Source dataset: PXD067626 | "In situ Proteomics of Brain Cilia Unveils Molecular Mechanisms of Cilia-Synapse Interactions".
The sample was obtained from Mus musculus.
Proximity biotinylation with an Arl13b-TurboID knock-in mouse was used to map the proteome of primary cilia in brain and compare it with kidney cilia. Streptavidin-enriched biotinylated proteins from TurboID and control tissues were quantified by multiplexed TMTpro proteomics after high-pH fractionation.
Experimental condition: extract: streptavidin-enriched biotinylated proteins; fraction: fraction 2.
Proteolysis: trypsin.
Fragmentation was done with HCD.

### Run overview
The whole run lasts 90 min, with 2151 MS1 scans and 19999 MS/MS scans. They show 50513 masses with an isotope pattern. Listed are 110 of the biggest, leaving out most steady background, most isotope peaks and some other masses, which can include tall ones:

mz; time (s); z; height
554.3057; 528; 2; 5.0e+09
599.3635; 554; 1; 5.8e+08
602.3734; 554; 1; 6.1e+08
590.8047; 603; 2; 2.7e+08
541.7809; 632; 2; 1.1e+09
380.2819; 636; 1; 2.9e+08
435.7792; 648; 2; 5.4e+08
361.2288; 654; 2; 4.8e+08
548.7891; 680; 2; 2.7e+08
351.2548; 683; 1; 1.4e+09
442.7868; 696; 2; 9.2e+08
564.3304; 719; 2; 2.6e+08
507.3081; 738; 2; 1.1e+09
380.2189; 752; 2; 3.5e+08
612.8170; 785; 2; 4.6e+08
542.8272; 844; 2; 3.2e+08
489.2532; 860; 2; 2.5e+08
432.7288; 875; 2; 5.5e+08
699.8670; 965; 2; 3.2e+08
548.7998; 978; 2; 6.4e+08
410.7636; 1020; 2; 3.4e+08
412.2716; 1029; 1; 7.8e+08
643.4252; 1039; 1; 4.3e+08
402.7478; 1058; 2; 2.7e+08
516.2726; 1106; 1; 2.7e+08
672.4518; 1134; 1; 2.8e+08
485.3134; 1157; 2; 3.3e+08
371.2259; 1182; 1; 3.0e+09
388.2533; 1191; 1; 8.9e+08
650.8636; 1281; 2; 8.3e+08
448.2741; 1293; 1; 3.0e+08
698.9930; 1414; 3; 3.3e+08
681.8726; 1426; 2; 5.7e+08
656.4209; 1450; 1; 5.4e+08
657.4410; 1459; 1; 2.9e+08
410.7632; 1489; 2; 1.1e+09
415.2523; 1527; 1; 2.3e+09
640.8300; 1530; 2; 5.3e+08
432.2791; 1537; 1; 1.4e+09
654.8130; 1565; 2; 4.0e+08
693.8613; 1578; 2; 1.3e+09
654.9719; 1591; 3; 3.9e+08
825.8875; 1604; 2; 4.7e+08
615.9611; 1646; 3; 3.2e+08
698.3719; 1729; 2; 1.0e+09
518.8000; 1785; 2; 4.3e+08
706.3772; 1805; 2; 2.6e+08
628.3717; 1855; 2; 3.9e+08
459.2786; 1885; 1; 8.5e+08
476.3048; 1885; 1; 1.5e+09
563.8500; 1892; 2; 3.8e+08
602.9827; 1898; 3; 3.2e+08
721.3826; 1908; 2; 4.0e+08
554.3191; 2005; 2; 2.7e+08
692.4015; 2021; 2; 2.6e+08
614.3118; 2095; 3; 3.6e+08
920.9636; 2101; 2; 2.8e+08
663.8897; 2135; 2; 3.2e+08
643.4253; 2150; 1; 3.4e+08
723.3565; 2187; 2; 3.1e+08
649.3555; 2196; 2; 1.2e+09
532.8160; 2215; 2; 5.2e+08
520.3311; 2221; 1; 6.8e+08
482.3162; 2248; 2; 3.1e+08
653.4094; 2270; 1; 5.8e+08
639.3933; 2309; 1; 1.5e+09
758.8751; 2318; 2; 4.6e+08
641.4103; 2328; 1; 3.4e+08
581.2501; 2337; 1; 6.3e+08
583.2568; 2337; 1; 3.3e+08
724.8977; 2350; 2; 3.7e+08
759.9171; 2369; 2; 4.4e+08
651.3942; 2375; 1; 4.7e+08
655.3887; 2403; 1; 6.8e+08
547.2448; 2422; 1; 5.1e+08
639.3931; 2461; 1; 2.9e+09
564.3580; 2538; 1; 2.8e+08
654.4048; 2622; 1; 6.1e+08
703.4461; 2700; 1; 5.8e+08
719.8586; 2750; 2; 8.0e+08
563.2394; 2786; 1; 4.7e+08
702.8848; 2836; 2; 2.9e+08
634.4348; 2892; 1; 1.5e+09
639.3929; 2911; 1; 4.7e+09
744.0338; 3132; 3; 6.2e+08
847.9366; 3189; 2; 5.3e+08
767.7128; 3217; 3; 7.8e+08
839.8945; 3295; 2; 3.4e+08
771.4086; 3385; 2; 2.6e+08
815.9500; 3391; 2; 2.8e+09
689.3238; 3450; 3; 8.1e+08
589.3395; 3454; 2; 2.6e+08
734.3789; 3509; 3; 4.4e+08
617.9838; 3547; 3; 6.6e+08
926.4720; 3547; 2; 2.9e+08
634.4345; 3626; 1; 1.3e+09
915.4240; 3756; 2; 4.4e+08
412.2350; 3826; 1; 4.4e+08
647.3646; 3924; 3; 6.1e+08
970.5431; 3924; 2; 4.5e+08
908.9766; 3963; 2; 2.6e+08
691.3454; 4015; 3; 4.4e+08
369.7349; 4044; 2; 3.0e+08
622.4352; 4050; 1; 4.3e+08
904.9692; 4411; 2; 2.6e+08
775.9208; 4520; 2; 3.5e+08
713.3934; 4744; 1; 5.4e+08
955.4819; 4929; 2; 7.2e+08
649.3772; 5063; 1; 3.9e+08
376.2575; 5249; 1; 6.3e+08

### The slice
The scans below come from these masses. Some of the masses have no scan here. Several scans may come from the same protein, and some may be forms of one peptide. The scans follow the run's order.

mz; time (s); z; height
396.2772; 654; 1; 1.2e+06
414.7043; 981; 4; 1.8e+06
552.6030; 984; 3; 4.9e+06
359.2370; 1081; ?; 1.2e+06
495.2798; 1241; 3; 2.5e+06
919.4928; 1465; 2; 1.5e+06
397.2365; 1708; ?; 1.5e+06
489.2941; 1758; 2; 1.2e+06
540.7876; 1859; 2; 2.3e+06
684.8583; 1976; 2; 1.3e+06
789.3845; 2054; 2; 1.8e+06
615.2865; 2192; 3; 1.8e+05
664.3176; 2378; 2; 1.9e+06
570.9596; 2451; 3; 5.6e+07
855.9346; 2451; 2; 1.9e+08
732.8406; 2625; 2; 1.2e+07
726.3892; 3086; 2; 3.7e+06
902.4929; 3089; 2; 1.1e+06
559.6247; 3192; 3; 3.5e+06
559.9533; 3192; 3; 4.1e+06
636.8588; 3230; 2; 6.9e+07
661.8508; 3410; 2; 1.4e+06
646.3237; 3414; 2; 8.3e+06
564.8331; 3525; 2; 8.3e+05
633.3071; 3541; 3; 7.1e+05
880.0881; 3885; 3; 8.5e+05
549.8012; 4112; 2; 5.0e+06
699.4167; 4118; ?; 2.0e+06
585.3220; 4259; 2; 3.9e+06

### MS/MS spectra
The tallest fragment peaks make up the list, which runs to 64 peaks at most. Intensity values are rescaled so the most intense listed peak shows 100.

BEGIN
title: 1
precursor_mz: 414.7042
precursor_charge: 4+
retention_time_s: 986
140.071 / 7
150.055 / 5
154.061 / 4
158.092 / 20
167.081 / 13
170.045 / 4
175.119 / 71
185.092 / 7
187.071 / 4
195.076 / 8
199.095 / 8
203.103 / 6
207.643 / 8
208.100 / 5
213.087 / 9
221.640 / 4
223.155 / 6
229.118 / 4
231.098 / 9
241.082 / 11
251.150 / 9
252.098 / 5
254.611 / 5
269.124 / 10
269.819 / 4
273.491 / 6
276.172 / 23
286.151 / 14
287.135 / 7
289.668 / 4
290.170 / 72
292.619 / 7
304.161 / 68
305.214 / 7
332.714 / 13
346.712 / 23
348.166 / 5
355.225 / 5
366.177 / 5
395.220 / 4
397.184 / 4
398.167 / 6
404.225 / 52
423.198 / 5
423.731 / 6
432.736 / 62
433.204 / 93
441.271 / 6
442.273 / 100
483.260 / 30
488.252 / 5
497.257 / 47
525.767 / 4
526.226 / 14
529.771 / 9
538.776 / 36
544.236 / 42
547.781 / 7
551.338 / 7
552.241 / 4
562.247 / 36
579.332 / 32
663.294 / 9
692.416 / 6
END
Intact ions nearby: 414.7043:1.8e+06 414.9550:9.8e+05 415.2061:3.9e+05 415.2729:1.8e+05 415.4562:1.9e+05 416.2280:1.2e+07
Identified fragments:
y1-NH3 158.092
y1 175.119
int(GE) 187.071
int(ET-CO) 203.103
y3-H2O++ 208.100
int(ET-H2O) 213.087
b1++ 221.640
int(HL-CO) 223.155
int(LD) 229.118
int(ET) 231.098
int(HL) 251.150
b4+++ 269.819
y2-H2O 286.151
y2-NH3 287.135
b2++ 290.170
y2 304.161
intact tag 305.214
b3++ 346.712
int(HLD) 366.177
b4-H2O++ 395.220
b4++ 404.225
int(HLDG) 423.198
b5-H2O++ 423.731
b5++ 432.736
y3 433.204
b1 442.273
b6-H2O++ 488.252
b6++ 497.257
b7-H2O++ 538.776
y4-H2O 544.236
b7++ 547.781
a2 551.338
y4 562.247
b2 579.332
y5 663.294
b3 692.416
Ranking:
  [TMTpro]-HHLDGETEEER	very strong
Protein: Glutathione S-transferase Mu 1 (Gstm1, P10649)

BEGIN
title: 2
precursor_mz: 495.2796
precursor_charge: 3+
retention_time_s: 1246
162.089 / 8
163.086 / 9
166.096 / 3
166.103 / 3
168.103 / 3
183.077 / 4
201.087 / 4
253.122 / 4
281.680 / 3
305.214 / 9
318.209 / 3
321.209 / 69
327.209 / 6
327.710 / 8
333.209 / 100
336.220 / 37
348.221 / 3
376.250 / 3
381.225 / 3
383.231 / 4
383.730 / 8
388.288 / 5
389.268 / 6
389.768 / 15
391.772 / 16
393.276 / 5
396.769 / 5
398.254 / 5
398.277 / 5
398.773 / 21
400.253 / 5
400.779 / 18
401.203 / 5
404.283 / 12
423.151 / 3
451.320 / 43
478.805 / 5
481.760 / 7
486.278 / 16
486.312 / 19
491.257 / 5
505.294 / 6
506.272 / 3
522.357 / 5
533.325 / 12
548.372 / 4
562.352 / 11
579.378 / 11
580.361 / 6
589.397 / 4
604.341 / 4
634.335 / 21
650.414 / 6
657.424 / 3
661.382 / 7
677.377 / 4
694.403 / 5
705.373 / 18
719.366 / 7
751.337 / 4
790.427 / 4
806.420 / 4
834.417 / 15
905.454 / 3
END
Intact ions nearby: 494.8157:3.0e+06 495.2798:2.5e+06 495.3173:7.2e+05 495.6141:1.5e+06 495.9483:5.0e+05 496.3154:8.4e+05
Identified fragments:
y2-NH3++ 281.680
intact tag 305.214
b1 376.250
y4-H2O++ 381.225
y1 451.320
y6-NH3++ 481.760
b2 505.294
y2-NH3 562.352
y2 579.378
b3 634.335
y3 650.414
a4 677.377
b4 705.373
a5 806.420
b5 834.417
b6 905.454
Ranking:
  [TMTpro]-AEEAEAQK[TMTpro]	very strong
Protein: Plectin (Plec, Q9QXS1)

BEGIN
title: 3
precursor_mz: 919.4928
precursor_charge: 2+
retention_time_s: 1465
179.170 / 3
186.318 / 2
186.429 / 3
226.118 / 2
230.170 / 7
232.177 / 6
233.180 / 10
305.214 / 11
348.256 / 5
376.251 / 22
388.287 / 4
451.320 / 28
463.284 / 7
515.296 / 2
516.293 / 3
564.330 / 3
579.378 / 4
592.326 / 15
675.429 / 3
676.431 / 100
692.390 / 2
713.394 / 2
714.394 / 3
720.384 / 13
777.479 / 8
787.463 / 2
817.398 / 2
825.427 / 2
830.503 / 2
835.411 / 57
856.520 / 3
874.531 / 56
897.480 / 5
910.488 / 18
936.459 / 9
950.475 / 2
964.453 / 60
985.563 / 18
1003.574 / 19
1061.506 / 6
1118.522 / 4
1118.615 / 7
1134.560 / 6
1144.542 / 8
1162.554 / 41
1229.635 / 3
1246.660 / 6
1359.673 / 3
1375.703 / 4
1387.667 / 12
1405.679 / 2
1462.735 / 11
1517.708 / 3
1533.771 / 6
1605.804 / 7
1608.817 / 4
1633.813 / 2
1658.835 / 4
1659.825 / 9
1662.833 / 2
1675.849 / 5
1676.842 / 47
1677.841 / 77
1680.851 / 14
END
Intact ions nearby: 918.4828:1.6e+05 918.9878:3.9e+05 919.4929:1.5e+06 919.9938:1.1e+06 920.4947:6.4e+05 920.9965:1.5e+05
Identified fragments:
int(PQ) 226.118
intact tag 305.214
a1 348.256
b1 376.251
y1 451.320
b2 463.284
a3 564.330
y2 579.378
b3 592.326
y3 676.431
a4 692.390
b4 720.384
y4 777.479
b5-H2O 817.398
b5 835.411
y5-H2O 856.520
y5 874.531
p-H2O++ 910.488
a6 936.459
b6 964.453
y6-H2O 985.563
y6 1003.574
b7 1061.506
a8 1134.560
b8-H2O 1144.542
b8 1162.554
y8-NH3 1229.635
y8 1246.660
a10 1359.673
y9 1375.703
b10 1387.667
y10 1462.735
Ranking:
  [TMTpro]-ASEQDEPTPQK[TMTpro]	very strong
Protein: Ral GTPase-activating protein subunit alpha-1 (Ralgapa1, Q6GYP7)

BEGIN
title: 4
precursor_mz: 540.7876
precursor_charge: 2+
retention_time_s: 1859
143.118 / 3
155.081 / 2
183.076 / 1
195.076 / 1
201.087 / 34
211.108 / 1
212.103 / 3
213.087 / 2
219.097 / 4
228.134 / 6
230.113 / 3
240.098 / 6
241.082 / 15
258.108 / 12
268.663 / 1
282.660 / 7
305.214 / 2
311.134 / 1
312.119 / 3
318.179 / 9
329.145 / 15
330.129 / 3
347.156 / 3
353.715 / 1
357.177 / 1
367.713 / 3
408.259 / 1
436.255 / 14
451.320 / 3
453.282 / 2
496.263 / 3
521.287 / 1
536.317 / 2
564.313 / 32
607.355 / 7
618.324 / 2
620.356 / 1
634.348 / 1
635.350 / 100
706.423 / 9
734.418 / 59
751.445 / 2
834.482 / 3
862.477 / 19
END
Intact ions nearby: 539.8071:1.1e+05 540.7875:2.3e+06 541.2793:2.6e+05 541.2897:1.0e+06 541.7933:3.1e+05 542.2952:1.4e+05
Identified fragments:
y2-H2O 201.087
y2 219.097
int(VQ) 228.134
int(QE-CO) 230.113
int(QE-H2O) 240.098
int(QE) 258.108
intact tag 305.214
y3-H2O 329.145
y3-NH3 330.129
y3 347.156
int(VQE) 357.177
a1 408.259
b1 436.255
a2 536.317
b2 564.313
a3 607.355
b3-NH3 618.324
b3 635.350
a4 706.423
b4 734.418
a5 834.482
b5 862.477
Ranking:
  [TMTpro]-MQAVQEA	very strong
Protein: Plectin (Plec, Q9QXS1)

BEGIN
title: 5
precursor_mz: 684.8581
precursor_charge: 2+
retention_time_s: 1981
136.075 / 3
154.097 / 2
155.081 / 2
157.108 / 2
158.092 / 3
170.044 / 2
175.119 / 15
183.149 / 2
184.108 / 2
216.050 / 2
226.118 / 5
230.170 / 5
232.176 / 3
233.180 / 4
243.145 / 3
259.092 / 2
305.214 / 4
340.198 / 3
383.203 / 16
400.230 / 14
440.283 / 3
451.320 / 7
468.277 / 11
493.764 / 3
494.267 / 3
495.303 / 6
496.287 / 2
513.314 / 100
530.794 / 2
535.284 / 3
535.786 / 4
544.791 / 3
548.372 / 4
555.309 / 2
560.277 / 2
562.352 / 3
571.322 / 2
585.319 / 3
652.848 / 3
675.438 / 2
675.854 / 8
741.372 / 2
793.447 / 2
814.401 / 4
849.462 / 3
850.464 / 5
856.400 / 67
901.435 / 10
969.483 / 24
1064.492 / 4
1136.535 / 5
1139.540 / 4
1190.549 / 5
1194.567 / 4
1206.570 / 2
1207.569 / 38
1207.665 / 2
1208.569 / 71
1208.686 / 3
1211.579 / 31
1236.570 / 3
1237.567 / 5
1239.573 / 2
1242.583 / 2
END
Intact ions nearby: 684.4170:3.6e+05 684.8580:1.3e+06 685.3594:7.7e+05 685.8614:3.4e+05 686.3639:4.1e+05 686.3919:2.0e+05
Identified fragments:
imm(Y) 136.075
int(PG) 155.081
y1-H2O 157.108
y1-NH3 158.092
y1 175.119
int(PGA) 226.118
intact tag 305.214
y4-NH3 383.203
y4 400.230
a1 440.283
b1 468.277
y5-NH3 496.287
y5 513.314
b2 555.309
p-H2O++ 675.854
b4 741.372
y8 814.401
b5 856.400
y9 901.435
b6 969.483
Ranking:
  [TMTpro]-YSEGDLPGAR	very strong
Protein: Intraflagellar transport protein 70B (Ift70b, Q9CY00) (or a close relative)

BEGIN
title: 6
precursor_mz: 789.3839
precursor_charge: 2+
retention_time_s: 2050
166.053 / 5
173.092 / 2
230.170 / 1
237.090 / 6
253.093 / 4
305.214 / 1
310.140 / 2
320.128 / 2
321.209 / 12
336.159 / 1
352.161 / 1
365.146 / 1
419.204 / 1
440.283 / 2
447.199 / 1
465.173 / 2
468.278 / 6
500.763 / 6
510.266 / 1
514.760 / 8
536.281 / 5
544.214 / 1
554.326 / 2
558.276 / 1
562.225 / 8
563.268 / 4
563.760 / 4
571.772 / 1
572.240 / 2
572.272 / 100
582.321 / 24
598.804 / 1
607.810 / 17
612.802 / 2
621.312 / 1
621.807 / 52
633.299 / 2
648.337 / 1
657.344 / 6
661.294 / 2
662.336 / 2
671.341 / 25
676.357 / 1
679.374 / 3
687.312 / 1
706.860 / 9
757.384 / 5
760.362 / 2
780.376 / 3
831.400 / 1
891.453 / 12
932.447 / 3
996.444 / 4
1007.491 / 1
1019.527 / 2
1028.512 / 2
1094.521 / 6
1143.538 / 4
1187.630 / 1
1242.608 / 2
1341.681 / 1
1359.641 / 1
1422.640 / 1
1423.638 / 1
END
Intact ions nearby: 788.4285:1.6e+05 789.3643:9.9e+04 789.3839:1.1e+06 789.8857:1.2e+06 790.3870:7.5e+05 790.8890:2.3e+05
Identified fragments:
y1 166.053
y2-CH4SO 173.092
y2 237.090
int(DH) 253.093
intact tag 305.214
int(PPD) 310.140
y3 336.159
int(HDV) 352.161
a1 440.283
int(PPDH) 447.199
int(PDHD) 465.173
b1 468.278
b6++ 514.760
a2 554.326
int(PPDHD) 562.225
b7-H2O++ 563.268
b7-NH3++ 563.760
b7++ 572.272
b2 582.321
b8-H2O++ 612.802
b8++ 621.807
int(PPDHDV) 661.294
b9++ 671.341
b3 679.374
y6 687.312
b10++ 706.860
p-CH4SO++ 757.384
p-H2O++ 780.376
b5 891.453
y9-CH4SO 932.447
y9 996.444
b6 1028.512
b7 1143.538
b8 1242.608
b9 1341.681
Ranking:
  [TMTpro]-YNPPDHDVVAM[Oxidation]	very strong
Protein: Bromodomain-containing protein 2 (Brd2, Q7JJ13)

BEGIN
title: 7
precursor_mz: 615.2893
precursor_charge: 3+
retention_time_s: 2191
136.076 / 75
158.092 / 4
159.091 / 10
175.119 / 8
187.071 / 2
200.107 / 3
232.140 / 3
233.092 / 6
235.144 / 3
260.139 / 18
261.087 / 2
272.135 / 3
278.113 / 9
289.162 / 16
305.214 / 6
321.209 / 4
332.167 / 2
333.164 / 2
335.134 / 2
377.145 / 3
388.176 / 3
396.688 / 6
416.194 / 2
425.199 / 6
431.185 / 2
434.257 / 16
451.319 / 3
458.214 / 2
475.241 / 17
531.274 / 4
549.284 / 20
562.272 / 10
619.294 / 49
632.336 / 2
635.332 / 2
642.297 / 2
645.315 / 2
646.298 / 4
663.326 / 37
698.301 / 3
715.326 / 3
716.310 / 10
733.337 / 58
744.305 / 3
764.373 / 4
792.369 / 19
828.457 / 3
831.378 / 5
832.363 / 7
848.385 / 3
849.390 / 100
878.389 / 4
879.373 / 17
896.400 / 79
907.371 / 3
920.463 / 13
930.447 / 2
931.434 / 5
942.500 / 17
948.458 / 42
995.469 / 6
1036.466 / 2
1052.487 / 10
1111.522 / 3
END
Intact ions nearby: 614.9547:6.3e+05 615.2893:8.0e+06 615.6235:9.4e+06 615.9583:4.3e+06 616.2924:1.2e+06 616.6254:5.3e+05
Identified fragments:
imm(Y) 136.076
y1-NH3 158.092
imm(W) 159.091
y1 175.119
int(EG) 187.071
y2 232.140
y3-NH3 272.135
int(YN) 278.113
y3 289.162
intact tag 305.214
int(YNG) 335.134
b1 434.257
y4-NH3 458.214
y4 475.241
b2-H2O 531.274
b2 549.284
y5 562.272
y6 619.294
a3 635.332
b3-H2O 645.315
b3-NH3 646.298
b3 663.326
y7-H2O 715.326
y7-NH3 716.310
y7 733.337
a4 764.373
b4 792.369
b5-H2O 831.378
b5-NH3 832.363
b5 849.390
y8-H2O 878.389
y8-NH3 879.373
y8 896.400
a6 920.463
b6-H2O 930.447
b6-NH3 931.434
b6 948.458
y9 995.469
y10 1052.487
b7 1111.522
Ranking:
  [TMTpro]-EDNEGVYNGSWGGR	very strong
Protein: Alpha-aminoadipic semialdehyde dehydrogenase (Aldh7a1, Q9DBF1)

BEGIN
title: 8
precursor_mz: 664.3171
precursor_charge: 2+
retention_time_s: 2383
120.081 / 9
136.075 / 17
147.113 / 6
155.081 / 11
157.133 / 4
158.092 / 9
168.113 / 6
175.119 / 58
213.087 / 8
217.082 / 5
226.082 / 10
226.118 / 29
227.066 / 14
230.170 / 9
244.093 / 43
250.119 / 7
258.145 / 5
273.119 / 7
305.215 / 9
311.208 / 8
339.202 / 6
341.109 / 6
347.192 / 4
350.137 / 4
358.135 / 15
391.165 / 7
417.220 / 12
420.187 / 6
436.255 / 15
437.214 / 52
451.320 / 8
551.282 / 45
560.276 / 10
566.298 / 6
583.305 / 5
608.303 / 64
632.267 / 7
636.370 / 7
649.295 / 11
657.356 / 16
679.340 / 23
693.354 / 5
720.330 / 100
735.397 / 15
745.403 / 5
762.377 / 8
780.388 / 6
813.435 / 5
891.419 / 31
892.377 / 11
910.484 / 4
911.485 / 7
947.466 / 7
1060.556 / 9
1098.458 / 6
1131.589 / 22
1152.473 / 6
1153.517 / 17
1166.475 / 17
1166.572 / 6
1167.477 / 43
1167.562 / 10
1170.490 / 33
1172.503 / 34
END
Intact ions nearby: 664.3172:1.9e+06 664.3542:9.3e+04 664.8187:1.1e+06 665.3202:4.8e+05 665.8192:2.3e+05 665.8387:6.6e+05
Identified fragments:
imm(F) 120.081
y1-NH3 158.092
y1 175.119
int(PD) 213.087
int(GDA) 244.093
y2-NH3 273.119
intact tag 305.215
y3-NH3 420.187
b1 436.255
y3 437.214
b3 608.303
y5-NH3 632.267
y5 649.295
b4 679.340
y6 720.330
b6 891.419
y8 892.377
b8 1153.517
Ranking:
  [TMTpro]-MGDAPDFDR	very strong
Protein: Glutathione S-transferase Mu 1 (Gstm1, P10649)

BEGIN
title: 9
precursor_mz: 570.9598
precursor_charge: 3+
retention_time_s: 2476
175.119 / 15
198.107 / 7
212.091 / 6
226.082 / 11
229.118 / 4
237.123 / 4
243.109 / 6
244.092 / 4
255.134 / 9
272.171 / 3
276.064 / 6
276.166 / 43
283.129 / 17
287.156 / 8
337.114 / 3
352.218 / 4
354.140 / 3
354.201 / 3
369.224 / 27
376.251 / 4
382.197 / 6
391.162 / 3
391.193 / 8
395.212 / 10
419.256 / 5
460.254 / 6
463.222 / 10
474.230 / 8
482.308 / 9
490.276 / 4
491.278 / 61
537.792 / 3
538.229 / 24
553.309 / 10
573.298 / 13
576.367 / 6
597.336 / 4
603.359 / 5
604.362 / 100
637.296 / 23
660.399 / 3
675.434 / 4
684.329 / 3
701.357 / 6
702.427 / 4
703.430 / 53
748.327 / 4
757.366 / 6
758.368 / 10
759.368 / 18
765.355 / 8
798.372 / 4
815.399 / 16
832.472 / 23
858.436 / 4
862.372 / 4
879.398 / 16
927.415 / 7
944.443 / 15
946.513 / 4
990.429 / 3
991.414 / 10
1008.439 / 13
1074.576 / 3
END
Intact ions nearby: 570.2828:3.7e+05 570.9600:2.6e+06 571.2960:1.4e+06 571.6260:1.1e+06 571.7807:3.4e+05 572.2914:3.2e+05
Identified fragments:
y1 175.119
int(EN-H2O) 226.082
int(DI) 229.118
int(NQ) 243.109
int(EN) 244.092
y2 276.166
b1 376.251
y3 391.193
y4-CH4SO 474.230
b2 491.278
y4 538.229
y5-CH4SO 573.298
a3 576.367
b3 604.362
y5 637.296
a4 675.434
y6-CH4SO 701.357
b4 703.430
y6-NH3 748.327
y6 765.355
y7-CH4SO 815.399
b5 832.472
y7-NH3 862.372
y7 879.398
y8-CH4SO 944.443
b6 946.513
y8-H2O 990.429
y8-NH3 991.414
y8 1008.439
b7 1074.576
Ranking:
  [TMTpro]-ADIVENQVM[Oxidation]DTR	very strong
Protein: Glutathione S-transferase Mu 1 (Gstm1, P10649)

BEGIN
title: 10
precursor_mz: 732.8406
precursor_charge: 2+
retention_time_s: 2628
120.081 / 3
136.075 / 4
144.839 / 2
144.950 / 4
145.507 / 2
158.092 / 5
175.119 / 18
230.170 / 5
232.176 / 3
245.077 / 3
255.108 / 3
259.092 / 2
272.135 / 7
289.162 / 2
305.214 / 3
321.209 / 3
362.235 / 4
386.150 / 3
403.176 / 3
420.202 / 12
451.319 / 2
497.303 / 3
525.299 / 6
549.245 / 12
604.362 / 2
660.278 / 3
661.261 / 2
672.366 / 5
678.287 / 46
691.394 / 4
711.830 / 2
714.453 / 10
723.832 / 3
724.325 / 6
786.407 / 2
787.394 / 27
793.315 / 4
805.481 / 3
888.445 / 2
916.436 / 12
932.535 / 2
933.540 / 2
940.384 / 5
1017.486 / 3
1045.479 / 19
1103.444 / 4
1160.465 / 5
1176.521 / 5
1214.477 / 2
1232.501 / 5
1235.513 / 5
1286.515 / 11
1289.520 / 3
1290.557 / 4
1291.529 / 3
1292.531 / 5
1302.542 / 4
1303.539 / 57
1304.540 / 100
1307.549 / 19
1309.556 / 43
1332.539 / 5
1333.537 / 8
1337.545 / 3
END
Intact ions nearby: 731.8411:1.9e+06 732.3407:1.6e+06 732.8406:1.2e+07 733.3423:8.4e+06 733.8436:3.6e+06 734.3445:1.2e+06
Identified fragments:
imm(F) 120.081
imm(Y) 136.075
y1-NH3 158.092
y1 175.119
y2-NH3 272.135
y2 289.162
intact tag 305.214
b1 362.235
y3-NH3 403.176
y3 420.202
a2 497.303
b2 525.299
y4 549.245
y5-H2O 660.278
y5-NH3 661.261
b3 672.366
y5 678.287
p-H2O++ 723.832
p-NH3++ 724.325
b4 787.394
y6 793.315
a5 888.445
b5 916.436
y7 940.384
a6 1017.486
b6 1045.479
y8 1103.444
b7 1176.521
b8 1290.557
Ranking:
  [TMTpro]-GYFDEEMNR	very strong
Protein: Plectin (Plec, Q9QXS1)

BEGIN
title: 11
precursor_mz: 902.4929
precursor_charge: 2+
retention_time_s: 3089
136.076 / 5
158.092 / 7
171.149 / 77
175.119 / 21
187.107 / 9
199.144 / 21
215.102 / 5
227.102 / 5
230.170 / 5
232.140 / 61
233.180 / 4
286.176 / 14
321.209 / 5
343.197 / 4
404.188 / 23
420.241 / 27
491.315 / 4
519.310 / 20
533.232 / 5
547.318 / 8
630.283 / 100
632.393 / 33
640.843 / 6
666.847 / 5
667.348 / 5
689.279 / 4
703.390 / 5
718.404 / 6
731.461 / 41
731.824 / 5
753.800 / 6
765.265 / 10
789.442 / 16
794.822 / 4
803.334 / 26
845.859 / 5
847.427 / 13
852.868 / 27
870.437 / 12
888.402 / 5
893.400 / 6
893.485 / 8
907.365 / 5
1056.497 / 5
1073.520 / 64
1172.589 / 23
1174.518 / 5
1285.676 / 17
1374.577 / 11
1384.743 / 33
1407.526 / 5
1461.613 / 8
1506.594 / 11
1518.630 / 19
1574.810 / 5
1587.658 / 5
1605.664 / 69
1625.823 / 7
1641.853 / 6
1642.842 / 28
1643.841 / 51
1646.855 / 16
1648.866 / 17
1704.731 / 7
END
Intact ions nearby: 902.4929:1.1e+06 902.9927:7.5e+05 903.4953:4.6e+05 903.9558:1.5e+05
Identified fragments:
y1-NH3 158.092
y1 175.119
b1 420.241
a2 491.315
b2 519.310
y5 547.318
b3 632.393
b4 731.461
y8 847.427
p-H2O++ 893.485
y10-NH3 1056.497
y10 1073.520
y11 1172.589
y12 1285.676
y13 1384.743
Ranking:
  [TMTpro]-DVIVPENGETIGTR	very strong
Protein: Dual serine/threonine and tyrosine protein kinase (Dstyk, Q6XUX1)

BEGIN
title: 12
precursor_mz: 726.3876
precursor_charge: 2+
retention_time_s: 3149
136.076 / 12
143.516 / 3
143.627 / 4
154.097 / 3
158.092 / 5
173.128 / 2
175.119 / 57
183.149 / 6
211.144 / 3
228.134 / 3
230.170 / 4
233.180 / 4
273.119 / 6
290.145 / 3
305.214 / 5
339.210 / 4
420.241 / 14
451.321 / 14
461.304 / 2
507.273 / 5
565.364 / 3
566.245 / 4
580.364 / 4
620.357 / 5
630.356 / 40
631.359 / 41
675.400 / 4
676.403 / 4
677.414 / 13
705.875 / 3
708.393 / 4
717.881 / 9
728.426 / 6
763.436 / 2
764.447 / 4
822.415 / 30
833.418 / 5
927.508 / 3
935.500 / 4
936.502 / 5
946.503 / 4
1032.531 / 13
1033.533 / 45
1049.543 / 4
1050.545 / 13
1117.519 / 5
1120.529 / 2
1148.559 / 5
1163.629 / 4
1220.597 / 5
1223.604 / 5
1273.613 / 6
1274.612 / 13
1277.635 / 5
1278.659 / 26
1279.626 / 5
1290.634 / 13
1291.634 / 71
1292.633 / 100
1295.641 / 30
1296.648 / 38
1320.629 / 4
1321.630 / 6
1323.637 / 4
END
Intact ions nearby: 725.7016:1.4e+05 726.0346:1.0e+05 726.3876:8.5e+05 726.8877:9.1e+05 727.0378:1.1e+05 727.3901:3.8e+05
Identified fragments:
y1-NH3 158.092
y1 175.119
y2-NH3 273.119
y2 290.145
intact tag 305.214
b1 420.241
b2 507.273
b3 620.357
y5 630.356
b5 822.415
b6 935.500
y9 1032.531
b7 1049.543
Ranking:
  [TMTpro]-N[Deamidated]SLSDLNIDR	very strong
Protein: Rho GTPase-activating protein 35 (Arhgap35, Q91YM2)

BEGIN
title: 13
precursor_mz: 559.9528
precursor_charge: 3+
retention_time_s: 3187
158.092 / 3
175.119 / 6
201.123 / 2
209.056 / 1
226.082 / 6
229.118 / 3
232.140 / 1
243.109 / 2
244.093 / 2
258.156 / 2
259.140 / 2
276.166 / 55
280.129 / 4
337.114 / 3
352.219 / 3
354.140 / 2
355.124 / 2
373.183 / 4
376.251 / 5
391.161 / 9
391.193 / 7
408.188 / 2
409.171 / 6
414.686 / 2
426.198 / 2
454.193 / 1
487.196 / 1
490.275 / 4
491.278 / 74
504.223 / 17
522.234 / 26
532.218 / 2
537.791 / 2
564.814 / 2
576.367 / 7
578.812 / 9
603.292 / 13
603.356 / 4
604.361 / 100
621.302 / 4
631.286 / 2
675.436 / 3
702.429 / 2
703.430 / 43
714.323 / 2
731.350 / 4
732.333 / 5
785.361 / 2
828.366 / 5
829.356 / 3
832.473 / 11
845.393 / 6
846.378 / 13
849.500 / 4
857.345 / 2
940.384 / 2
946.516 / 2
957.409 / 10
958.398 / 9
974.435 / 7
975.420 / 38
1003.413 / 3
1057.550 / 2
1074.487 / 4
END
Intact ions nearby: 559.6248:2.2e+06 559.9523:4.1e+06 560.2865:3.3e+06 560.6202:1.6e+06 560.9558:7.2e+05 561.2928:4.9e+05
Against scan 9, the neutral mass is about 33.02 Da lighter. The peaks in common include scan 9's b2, b3, b4, b5, b6, y1, y2 and y3. Shifted by that mass: that scan's y6 to 732.333, y7 to 846.378, y8 to 975.420.
Identified fragments:
y1-NH3 158.092
y1 175.119
int(DI-CO) 201.123
int(NQ[Ammonia-loss]) 226.082
int(DI) 229.118
int(EN) 244.093
y2-H2O 258.156
y2-NH3 259.140
y2 276.166
int(ENQ[Ammonia-loss]-H2O) 337.114
int(ENQ[Ammonia-loss]) 355.124
y3-H2O 373.183
b1 376.251
y3 391.193
y7-H2O++ 414.686
int(VENQ[Ammonia-loss]) 454.193
b2 491.278
y4-H2O 504.223
y4 522.234
a3 576.367
y5-H2O 603.292
b3 604.361
y5 621.302
a4 675.436
b4 703.430
y6-H2O 714.323
y6 732.333
y7-H2O 828.366
y7-NH3 829.356
b5 832.473
y7 846.378
b6 946.516
y8-H2O 957.409
y8-NH3 958.398
y8 975.420
b7 1057.550
y9 1074.487
Ranking:
  [TMTpro]-ADIVENQ[Ammonia-loss]VMDTR	strong
  [TMTpro]-ADIVEN[Ammonia-loss]QVMDTR	very weak
Protein: Glutathione S-transferase Mu 1 (Gstm1, P10649)

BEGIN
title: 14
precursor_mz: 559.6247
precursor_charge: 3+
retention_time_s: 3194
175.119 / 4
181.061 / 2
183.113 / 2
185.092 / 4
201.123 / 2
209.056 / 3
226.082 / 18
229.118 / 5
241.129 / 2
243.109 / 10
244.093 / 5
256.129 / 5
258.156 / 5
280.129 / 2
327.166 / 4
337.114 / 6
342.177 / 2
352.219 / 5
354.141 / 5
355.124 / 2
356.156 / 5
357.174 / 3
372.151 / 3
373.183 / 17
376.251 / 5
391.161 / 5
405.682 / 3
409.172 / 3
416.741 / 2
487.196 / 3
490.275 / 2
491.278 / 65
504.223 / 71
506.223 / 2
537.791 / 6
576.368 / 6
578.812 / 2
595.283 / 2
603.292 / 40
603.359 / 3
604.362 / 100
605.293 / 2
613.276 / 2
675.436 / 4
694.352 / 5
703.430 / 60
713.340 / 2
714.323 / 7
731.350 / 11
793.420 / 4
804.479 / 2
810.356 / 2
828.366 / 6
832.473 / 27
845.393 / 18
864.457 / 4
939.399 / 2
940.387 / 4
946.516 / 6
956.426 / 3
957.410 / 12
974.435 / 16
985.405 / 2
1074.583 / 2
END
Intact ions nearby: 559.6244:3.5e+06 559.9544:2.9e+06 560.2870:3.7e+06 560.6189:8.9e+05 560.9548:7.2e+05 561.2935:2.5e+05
Relative to scan 13, this peptide measures about 0.98 Da lighter. Recurring here: that scan's b1, b2, b3, b4, b5, b6 and y1. Shifted by that mass: that scan's y6 to 731.350, y7 to 845.393, y8 to 974.435.
Identified fragments:
y1 175.119
int(DI-CO) 201.123
int(EN-H2O) 226.082
int(DI) 229.118
y2-NH3 241.129
int(NQ) 243.109
int(EN) 244.093
y2 258.156
int(NQV) 342.177
int(ENQ-H2O) 354.141
y3-NH3 356.156
y6-H2O++ 357.174
int(ENQ) 372.151
y3 373.183
b1 376.251
y4-NH3 487.196
b2 491.278
y4 504.223
a3 576.368
y5 603.292
b3 604.362
a4 675.436
b4 703.430
y6-H2O 713.340
y6-NH3 714.323
y6 731.350
a5 804.479
y7-NH3 828.366
b5 832.473
y7 845.393
b6 946.516
y8-H2O 956.426
y8-NH3 957.410
y8 974.435
b7 1074.583
Ranking:
  [TMTpro]-ADIVENQVMDT[Dehydrated]R	strong
Protein: Glutathione S-transferase Mu 1 (Gstm1, P10649)

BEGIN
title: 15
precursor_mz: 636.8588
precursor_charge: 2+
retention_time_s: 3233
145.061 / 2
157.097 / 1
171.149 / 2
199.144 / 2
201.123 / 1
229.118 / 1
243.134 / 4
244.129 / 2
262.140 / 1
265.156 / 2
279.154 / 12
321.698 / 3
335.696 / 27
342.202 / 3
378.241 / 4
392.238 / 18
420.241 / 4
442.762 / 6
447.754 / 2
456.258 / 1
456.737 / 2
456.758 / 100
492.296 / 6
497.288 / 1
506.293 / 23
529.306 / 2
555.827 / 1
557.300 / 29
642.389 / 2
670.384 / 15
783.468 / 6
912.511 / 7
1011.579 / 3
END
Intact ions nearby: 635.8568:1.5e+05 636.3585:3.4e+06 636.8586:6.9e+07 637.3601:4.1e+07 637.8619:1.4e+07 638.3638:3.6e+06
Identified fragments:
y2-H2O 145.061
int(VG) 157.097
int(VV-CO) 171.149
int(VV) 199.144
int(EV-CO) 201.123
int(EV) 229.118
int(IE) 243.134
y3-H2O 244.129
y3 262.140
int(IEV) 342.202
b4++ 392.238
b1 420.241
b5-H2O++ 447.754
b5++ 456.758
b6-H2O++ 497.288
b6++ 506.293
a2 529.306
b7++ 555.827
b2 557.300
a3 642.389
b3 670.384
b4 783.468
b5 912.511
b6 1011.579
Ranking:
  [TMTpro]-DHIIEVVGS	very strong
Protein: Synapsin-1 (Syn1, O88935)

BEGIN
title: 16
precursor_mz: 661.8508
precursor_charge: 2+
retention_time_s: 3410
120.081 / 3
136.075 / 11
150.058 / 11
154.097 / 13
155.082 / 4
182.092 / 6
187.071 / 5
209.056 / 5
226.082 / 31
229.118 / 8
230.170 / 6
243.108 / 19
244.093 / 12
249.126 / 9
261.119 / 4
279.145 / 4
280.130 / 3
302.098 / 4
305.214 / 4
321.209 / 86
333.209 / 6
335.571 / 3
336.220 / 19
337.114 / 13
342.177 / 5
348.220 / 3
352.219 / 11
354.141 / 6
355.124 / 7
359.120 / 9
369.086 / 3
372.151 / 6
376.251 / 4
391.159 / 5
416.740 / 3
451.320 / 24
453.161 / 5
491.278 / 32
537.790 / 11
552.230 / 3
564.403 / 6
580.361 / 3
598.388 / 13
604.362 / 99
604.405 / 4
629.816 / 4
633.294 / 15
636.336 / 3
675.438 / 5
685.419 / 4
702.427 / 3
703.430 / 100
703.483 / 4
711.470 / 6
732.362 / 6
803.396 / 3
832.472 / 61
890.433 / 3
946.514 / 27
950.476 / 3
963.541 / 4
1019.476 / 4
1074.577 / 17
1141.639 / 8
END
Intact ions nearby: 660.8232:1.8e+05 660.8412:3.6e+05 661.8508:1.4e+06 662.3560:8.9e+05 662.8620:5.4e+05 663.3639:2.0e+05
Relative to scan 14, this peptide measures about 354.17 Da lighter. Shared peaks include scan 14's b1, b2, b3, b4, b5, b6 and b7. Moved by the same mass: scan 14's y4 to 150.058 (y1 here), y5 to 249.126 (y2 here).
Identified fragments:
y1 150.058
int(EN-H2O) 226.082
int(DI) 229.118
int(NQ) 243.108
int(EN) 244.093
y2 249.126
intact tag 305.214
int(NQV) 342.177
int(ENQ-H2O) 354.141
int(ENQ) 372.151
b1 376.251
b2 491.278
b3 604.362
a4 675.438
b4-H2O 685.419
b4 703.430
b5 832.472
b6 946.514
b7 1074.577
Ranking:
  [TMTpro]-ADIVENQVM	very strong
Protein: Glutathione S-transferase Mu 1 (Gstm1, P10649)

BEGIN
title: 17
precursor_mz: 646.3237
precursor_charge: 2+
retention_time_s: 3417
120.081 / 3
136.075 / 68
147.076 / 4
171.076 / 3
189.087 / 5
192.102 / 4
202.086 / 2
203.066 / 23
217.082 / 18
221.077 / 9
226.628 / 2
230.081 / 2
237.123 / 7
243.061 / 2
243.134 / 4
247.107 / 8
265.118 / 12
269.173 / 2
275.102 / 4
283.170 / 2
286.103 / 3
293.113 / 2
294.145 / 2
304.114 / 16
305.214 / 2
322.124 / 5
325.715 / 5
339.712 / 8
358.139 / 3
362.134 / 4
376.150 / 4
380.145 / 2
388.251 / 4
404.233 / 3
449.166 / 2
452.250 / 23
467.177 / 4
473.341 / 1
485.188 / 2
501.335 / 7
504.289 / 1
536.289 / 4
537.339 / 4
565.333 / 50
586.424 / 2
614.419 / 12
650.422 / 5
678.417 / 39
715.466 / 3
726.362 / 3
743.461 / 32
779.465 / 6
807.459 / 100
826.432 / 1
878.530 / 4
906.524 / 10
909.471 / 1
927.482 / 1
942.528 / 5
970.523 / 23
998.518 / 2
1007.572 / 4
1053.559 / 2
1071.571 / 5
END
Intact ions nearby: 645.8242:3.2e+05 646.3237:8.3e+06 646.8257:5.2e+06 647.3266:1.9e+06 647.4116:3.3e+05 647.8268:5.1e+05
Identified fragments:
imm(Y) 136.075
int(TD-CO) 189.087
y2-H2O 203.066
int(TD) 217.082
y2 221.077
int(YT-CO) 237.123
int(LE) 243.134
int(YT-H2O) 247.107
int(YT) 265.118
int(EY-H2O) 275.102
int(EY) 293.113
y3-H2O 304.114
intact tag 305.214
y3 322.124
int(YTD-H2O) 362.134
int(YTD) 380.145
b1 452.250
y4-H2O 467.177
y4 485.188
b2-CH4SO 501.335
a2 537.339
b2 565.333
b3-CH4SO 614.419
a3 650.422
b3 678.417
b4-CH4SO 743.461
a4 779.465
b4 807.459
b5-CH4SO 906.524
a5 942.528
b5 970.523
b6-CH4SO 1007.572
b6-H2O 1053.559
b6 1071.571
Ranking:
  [TMTpro]-M[Oxidation]LLEYTDS	very strong
Protein: Glutathione S-transferase Mu 1 (Gstm1, P10649)

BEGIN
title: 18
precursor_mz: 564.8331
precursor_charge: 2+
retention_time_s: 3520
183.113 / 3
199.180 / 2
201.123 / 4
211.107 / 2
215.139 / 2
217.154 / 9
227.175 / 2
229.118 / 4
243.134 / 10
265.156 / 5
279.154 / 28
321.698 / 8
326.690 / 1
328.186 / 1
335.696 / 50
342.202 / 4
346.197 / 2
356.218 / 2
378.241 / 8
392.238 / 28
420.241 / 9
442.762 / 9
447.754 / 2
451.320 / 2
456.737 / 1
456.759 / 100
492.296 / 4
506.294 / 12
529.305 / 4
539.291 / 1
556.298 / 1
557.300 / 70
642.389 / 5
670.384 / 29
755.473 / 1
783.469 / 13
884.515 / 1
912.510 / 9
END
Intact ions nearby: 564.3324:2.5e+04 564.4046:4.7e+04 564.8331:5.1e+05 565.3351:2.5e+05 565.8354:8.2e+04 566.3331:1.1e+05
Relative to scan 15, this peptide measures about 144.05 Da lighter. Recurring here: that scan's b1, b2, b3, b4, b4++, b5, b5++ and b6++.
Identified fragments:
int(II-CO) 199.180
int(EV-CO) 201.123
int(EV-H2O) 211.107
int(IE-CO) 215.139
y2 217.154
int(II) 227.175
int(EV) 229.118
int(IE) 243.134
y3-H2O 328.186
int(IEV) 342.202
y3 346.197
int(IIE) 356.218
b4++ 392.238
b1 420.241
b5-H2O++ 447.754
b5++ 456.759
b6++ 506.294
a2 529.305
b2-H2O 539.291
b2 557.300
a3 642.389
b3 670.384
a4 755.473
b4 783.469
a5 884.515
b5 912.510
Ranking:
  [TMTpro]-DHIIEVV	very strong
Protein: Synapsin-1 (Syn1, O88935)

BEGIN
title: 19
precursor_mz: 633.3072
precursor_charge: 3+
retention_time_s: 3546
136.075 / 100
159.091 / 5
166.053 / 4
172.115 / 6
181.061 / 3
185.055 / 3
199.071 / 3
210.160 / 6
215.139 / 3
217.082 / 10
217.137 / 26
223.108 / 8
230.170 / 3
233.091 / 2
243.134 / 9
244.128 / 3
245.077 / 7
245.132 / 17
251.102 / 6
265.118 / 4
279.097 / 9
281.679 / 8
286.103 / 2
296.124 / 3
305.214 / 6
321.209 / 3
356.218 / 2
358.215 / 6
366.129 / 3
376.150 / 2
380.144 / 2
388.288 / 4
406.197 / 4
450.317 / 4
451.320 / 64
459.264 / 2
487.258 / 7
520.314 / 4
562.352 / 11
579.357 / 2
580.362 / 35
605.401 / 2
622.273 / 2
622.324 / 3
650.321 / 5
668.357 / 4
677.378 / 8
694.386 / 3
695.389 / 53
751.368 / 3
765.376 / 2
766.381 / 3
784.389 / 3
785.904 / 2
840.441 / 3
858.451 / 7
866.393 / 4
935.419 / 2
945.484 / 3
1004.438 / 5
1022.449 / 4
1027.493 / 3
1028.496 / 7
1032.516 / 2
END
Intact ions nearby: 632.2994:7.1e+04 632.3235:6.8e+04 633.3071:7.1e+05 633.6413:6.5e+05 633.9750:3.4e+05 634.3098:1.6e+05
Identified fragments:
imm(Y) 136.075
int(TD-H2O) 199.071
int(LE-CO) 215.139
int(TD) 217.082
a2 217.137
int(SY-CO) 223.108
int(SY-H2O) 233.091
int(LE) 243.134
int(DE) 245.077
b2 245.132
int(SY) 251.102
int(YT) 265.118
int(YD) 279.097
y2-H2O++ 281.679
intact tag 305.214
int(LLE) 356.218
b3 358.215
int(SYD) 366.129
int(YTD) 380.144
int(LEY) 406.197
y1 451.320
a4 459.264
b4 487.258
y2-H2O 562.352
y2 580.362
a5 622.324
b5 650.321
y3-H2O 677.378
y3 695.389
b6 751.368
y4-H2O 840.441
y4 858.451
b7 866.393
b8-H2O 935.419
y5 945.484
b9-H2O 1022.449
y6 1032.516
Ranking:
  MLLEYTDSSYDEK[TMTpro]	very strong
Protein: Glutathione S-transferase Mu 1 (Gstm1, P10649)

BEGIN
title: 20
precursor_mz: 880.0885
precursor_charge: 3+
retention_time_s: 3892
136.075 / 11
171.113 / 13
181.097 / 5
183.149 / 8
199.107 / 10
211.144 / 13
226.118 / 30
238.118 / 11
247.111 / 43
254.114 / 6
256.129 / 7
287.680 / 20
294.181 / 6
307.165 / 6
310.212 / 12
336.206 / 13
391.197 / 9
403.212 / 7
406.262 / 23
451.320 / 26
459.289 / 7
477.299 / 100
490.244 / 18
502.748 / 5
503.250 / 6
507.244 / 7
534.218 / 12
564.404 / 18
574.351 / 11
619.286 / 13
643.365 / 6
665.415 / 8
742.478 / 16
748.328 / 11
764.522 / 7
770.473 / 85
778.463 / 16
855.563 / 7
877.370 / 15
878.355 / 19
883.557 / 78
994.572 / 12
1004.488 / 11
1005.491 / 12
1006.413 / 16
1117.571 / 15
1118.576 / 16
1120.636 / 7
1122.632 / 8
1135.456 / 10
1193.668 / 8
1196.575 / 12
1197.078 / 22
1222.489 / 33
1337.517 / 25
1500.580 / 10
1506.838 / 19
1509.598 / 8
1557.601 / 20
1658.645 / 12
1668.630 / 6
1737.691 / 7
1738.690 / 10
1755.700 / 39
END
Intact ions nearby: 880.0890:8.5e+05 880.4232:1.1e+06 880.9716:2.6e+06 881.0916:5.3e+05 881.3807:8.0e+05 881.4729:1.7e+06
Identified fragments:
imm(Y) 136.075
int(PT-CO) 171.113
int(PT-H2O) 181.097
int(LP-CO) 183.149
int(PT) 199.107
int(LP) 211.144
int(PTG-H2O) 238.118
y2 247.111
int(PTG) 256.129
int(PPV) 294.181
int(PVL) 310.212
y3 403.212
b1 406.262
b2-H2O 459.289
b2 477.299
y4 490.244
int(PTGYD) 534.218
b3 574.351
y5 619.286
a5 742.478
y6 748.328
b5 770.473
a6 855.563
y7 877.370
y15++ 878.355
b6 883.557
y8 1006.413
y9 1135.456
b19++ 1196.575
b19++ isotope 1197.078
y10 1222.489
y11 1337.517
y12 1500.580
y13 1557.601
y14 1658.645
y15-H2O 1737.691
y15-H2O isotope 1738.690
y15 1755.700
Ranking:
  [TMTpro]-TAPPVLPTGYDSEEEEESRPM	very strong
Protein: Bromodomain-containing protein 2 (Brd2, Q7JJ13)

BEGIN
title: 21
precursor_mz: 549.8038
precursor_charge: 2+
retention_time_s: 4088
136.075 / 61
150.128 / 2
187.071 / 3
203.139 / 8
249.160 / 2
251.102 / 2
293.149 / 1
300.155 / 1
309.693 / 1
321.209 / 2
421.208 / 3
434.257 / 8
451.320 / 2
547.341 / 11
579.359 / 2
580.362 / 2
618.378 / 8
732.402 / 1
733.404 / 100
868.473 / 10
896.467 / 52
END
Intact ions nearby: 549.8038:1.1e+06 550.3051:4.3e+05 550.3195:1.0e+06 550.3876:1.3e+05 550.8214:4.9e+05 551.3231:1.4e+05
Identified fragments:
imm(Y) 136.075
int(AD) 187.071
y2 203.139
int(IAD) 300.155
b1 434.257
b2 547.341
b3 618.378
b4 733.404
a5 868.473
b5 896.467
Ranking:
  [TMTpro]-EIADYLA	strong
Protein: IST1 homolog (Ist1, Q9CX00)

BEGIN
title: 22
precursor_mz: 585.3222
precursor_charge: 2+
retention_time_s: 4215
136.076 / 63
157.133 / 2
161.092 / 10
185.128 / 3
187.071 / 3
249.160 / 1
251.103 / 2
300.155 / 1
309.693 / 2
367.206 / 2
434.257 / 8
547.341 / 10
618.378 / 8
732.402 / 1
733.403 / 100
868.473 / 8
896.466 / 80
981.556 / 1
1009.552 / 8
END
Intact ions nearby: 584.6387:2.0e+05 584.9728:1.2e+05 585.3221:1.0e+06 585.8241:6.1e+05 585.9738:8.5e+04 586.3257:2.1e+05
Relative to scan 21, this peptide measures about 71.04 Da heavier. Recurring here: scan 21's b1, b2, b3, b4 and b5.
Identified fragments:
imm(Y) 136.076
int(IA-CO) 157.133
y2 161.092
int(IA) 185.128
int(AD) 187.071
int(IAD) 300.155
b1 434.257
b2 547.341
b3 618.378
b4 733.403
a5 868.473
b5 896.466
a6 981.556
b6 1009.552
Ranking:
  [TMTpro]-EIADYLAA	very strong
Protein: IST1 homolog (Ist1, Q9CX00)

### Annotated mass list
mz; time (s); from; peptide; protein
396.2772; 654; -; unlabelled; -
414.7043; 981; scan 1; [TMTpro]-HHLDGETEEER; Gstm1
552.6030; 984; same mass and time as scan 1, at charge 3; [TMTpro]-HHLDGETEEER; Gstm1
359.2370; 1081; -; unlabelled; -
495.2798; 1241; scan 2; [TMTpro]-AEEAEAQK[TMTpro]; Plec
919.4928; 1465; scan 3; [TMTpro]-ASEQDEPTPQK[TMTpro]; Ralgapa1
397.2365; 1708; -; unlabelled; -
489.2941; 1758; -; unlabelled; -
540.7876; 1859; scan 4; [TMTpro]-MQAVQEA; Plec
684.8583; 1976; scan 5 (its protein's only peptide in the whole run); [TMTpro]-YSEGDLPGAR; Ift70b (or a close relative) (rests on one peptide)
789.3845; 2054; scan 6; [TMTpro]-YNPPDHDVVAM[Oxidation]; Brd2
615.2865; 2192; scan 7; [TMTpro]-EDNEGVYNGSWGGR; Aldh7a1
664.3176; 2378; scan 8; [TMTpro]-MGDAPDFDR; Gstm1
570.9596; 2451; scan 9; [TMTpro]-ADIVENQVM[Oxidation]DTR; Gstm1
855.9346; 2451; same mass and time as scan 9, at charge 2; [TMTpro]-ADIVENQVM[Oxidation]DTR; Gstm1
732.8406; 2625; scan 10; [TMTpro]-GYFDEEMNR; Plec
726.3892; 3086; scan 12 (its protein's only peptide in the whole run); [TMTpro]-N[Deamidated]SLSDLNIDR; Arhgap35 (rests on one peptide)
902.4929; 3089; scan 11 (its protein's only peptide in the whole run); [TMTpro]-DVIVPENGETIGTR; Dstyk (rests on one peptide)
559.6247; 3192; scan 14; [TMTpro]-ADIVENQVMDT[Dehydrated]R; Gstm1
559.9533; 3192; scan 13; [TMTpro]-ADIVENQ[Ammonia-loss]VMDTR (site uncertain); Gstm1
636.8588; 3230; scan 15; [TMTpro]-DHIIEVVGS; Syn1
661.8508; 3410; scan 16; [TMTpro]-ADIVENQVM; Gstm1
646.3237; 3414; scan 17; [TMTpro]-M[Oxidation]LLEYTDS; Gstm1
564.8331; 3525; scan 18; [TMTpro]-DHIIEVV; Syn1
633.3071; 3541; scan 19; MLLEYTDSSYDEK[TMTpro]; Gstm1
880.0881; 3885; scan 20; [TMTpro]-TAPPVLPTGYDSEEEEESRPM; Brd2
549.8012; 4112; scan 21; [TMTpro]-EIADYLA; Ist1
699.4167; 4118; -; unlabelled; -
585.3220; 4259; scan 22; [TMTpro]-EIADYLAA; Ist1

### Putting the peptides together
- Scans 1, 8, 9, 13, 14, 16, 17 and 19: 6 peptides of Glutathione S-transferase Mu 1 (Gstm1, P10649). These scans cover residues 19-31, 35-43, 84-94 and 97-108 of its 218 residues.
- Scans 2, 4 and 10: 3 peptides of Plectin (Plec, Q9QXS1). These scans cover residues 1627-1634, 2461-2467 and 2977-2985 of its 4691 residues.
- Scans 6 and 20: 2 peptides of Bromodomain-containing protein 2 (Brd2, Q7JJ13). These scans cover residues 427-437 and 620-640 of its 798 residues.
- Scans 15 and 18: 2 peptides of Synapsin-1 (Syn1, O88935). These scans cover residues 382-390 of its 706 residues.
- Scans 21 and 22: 2 peptides of IST1 homolog (Ist1, Q9CX00). These scans cover residues 39-46 of its 362 residues.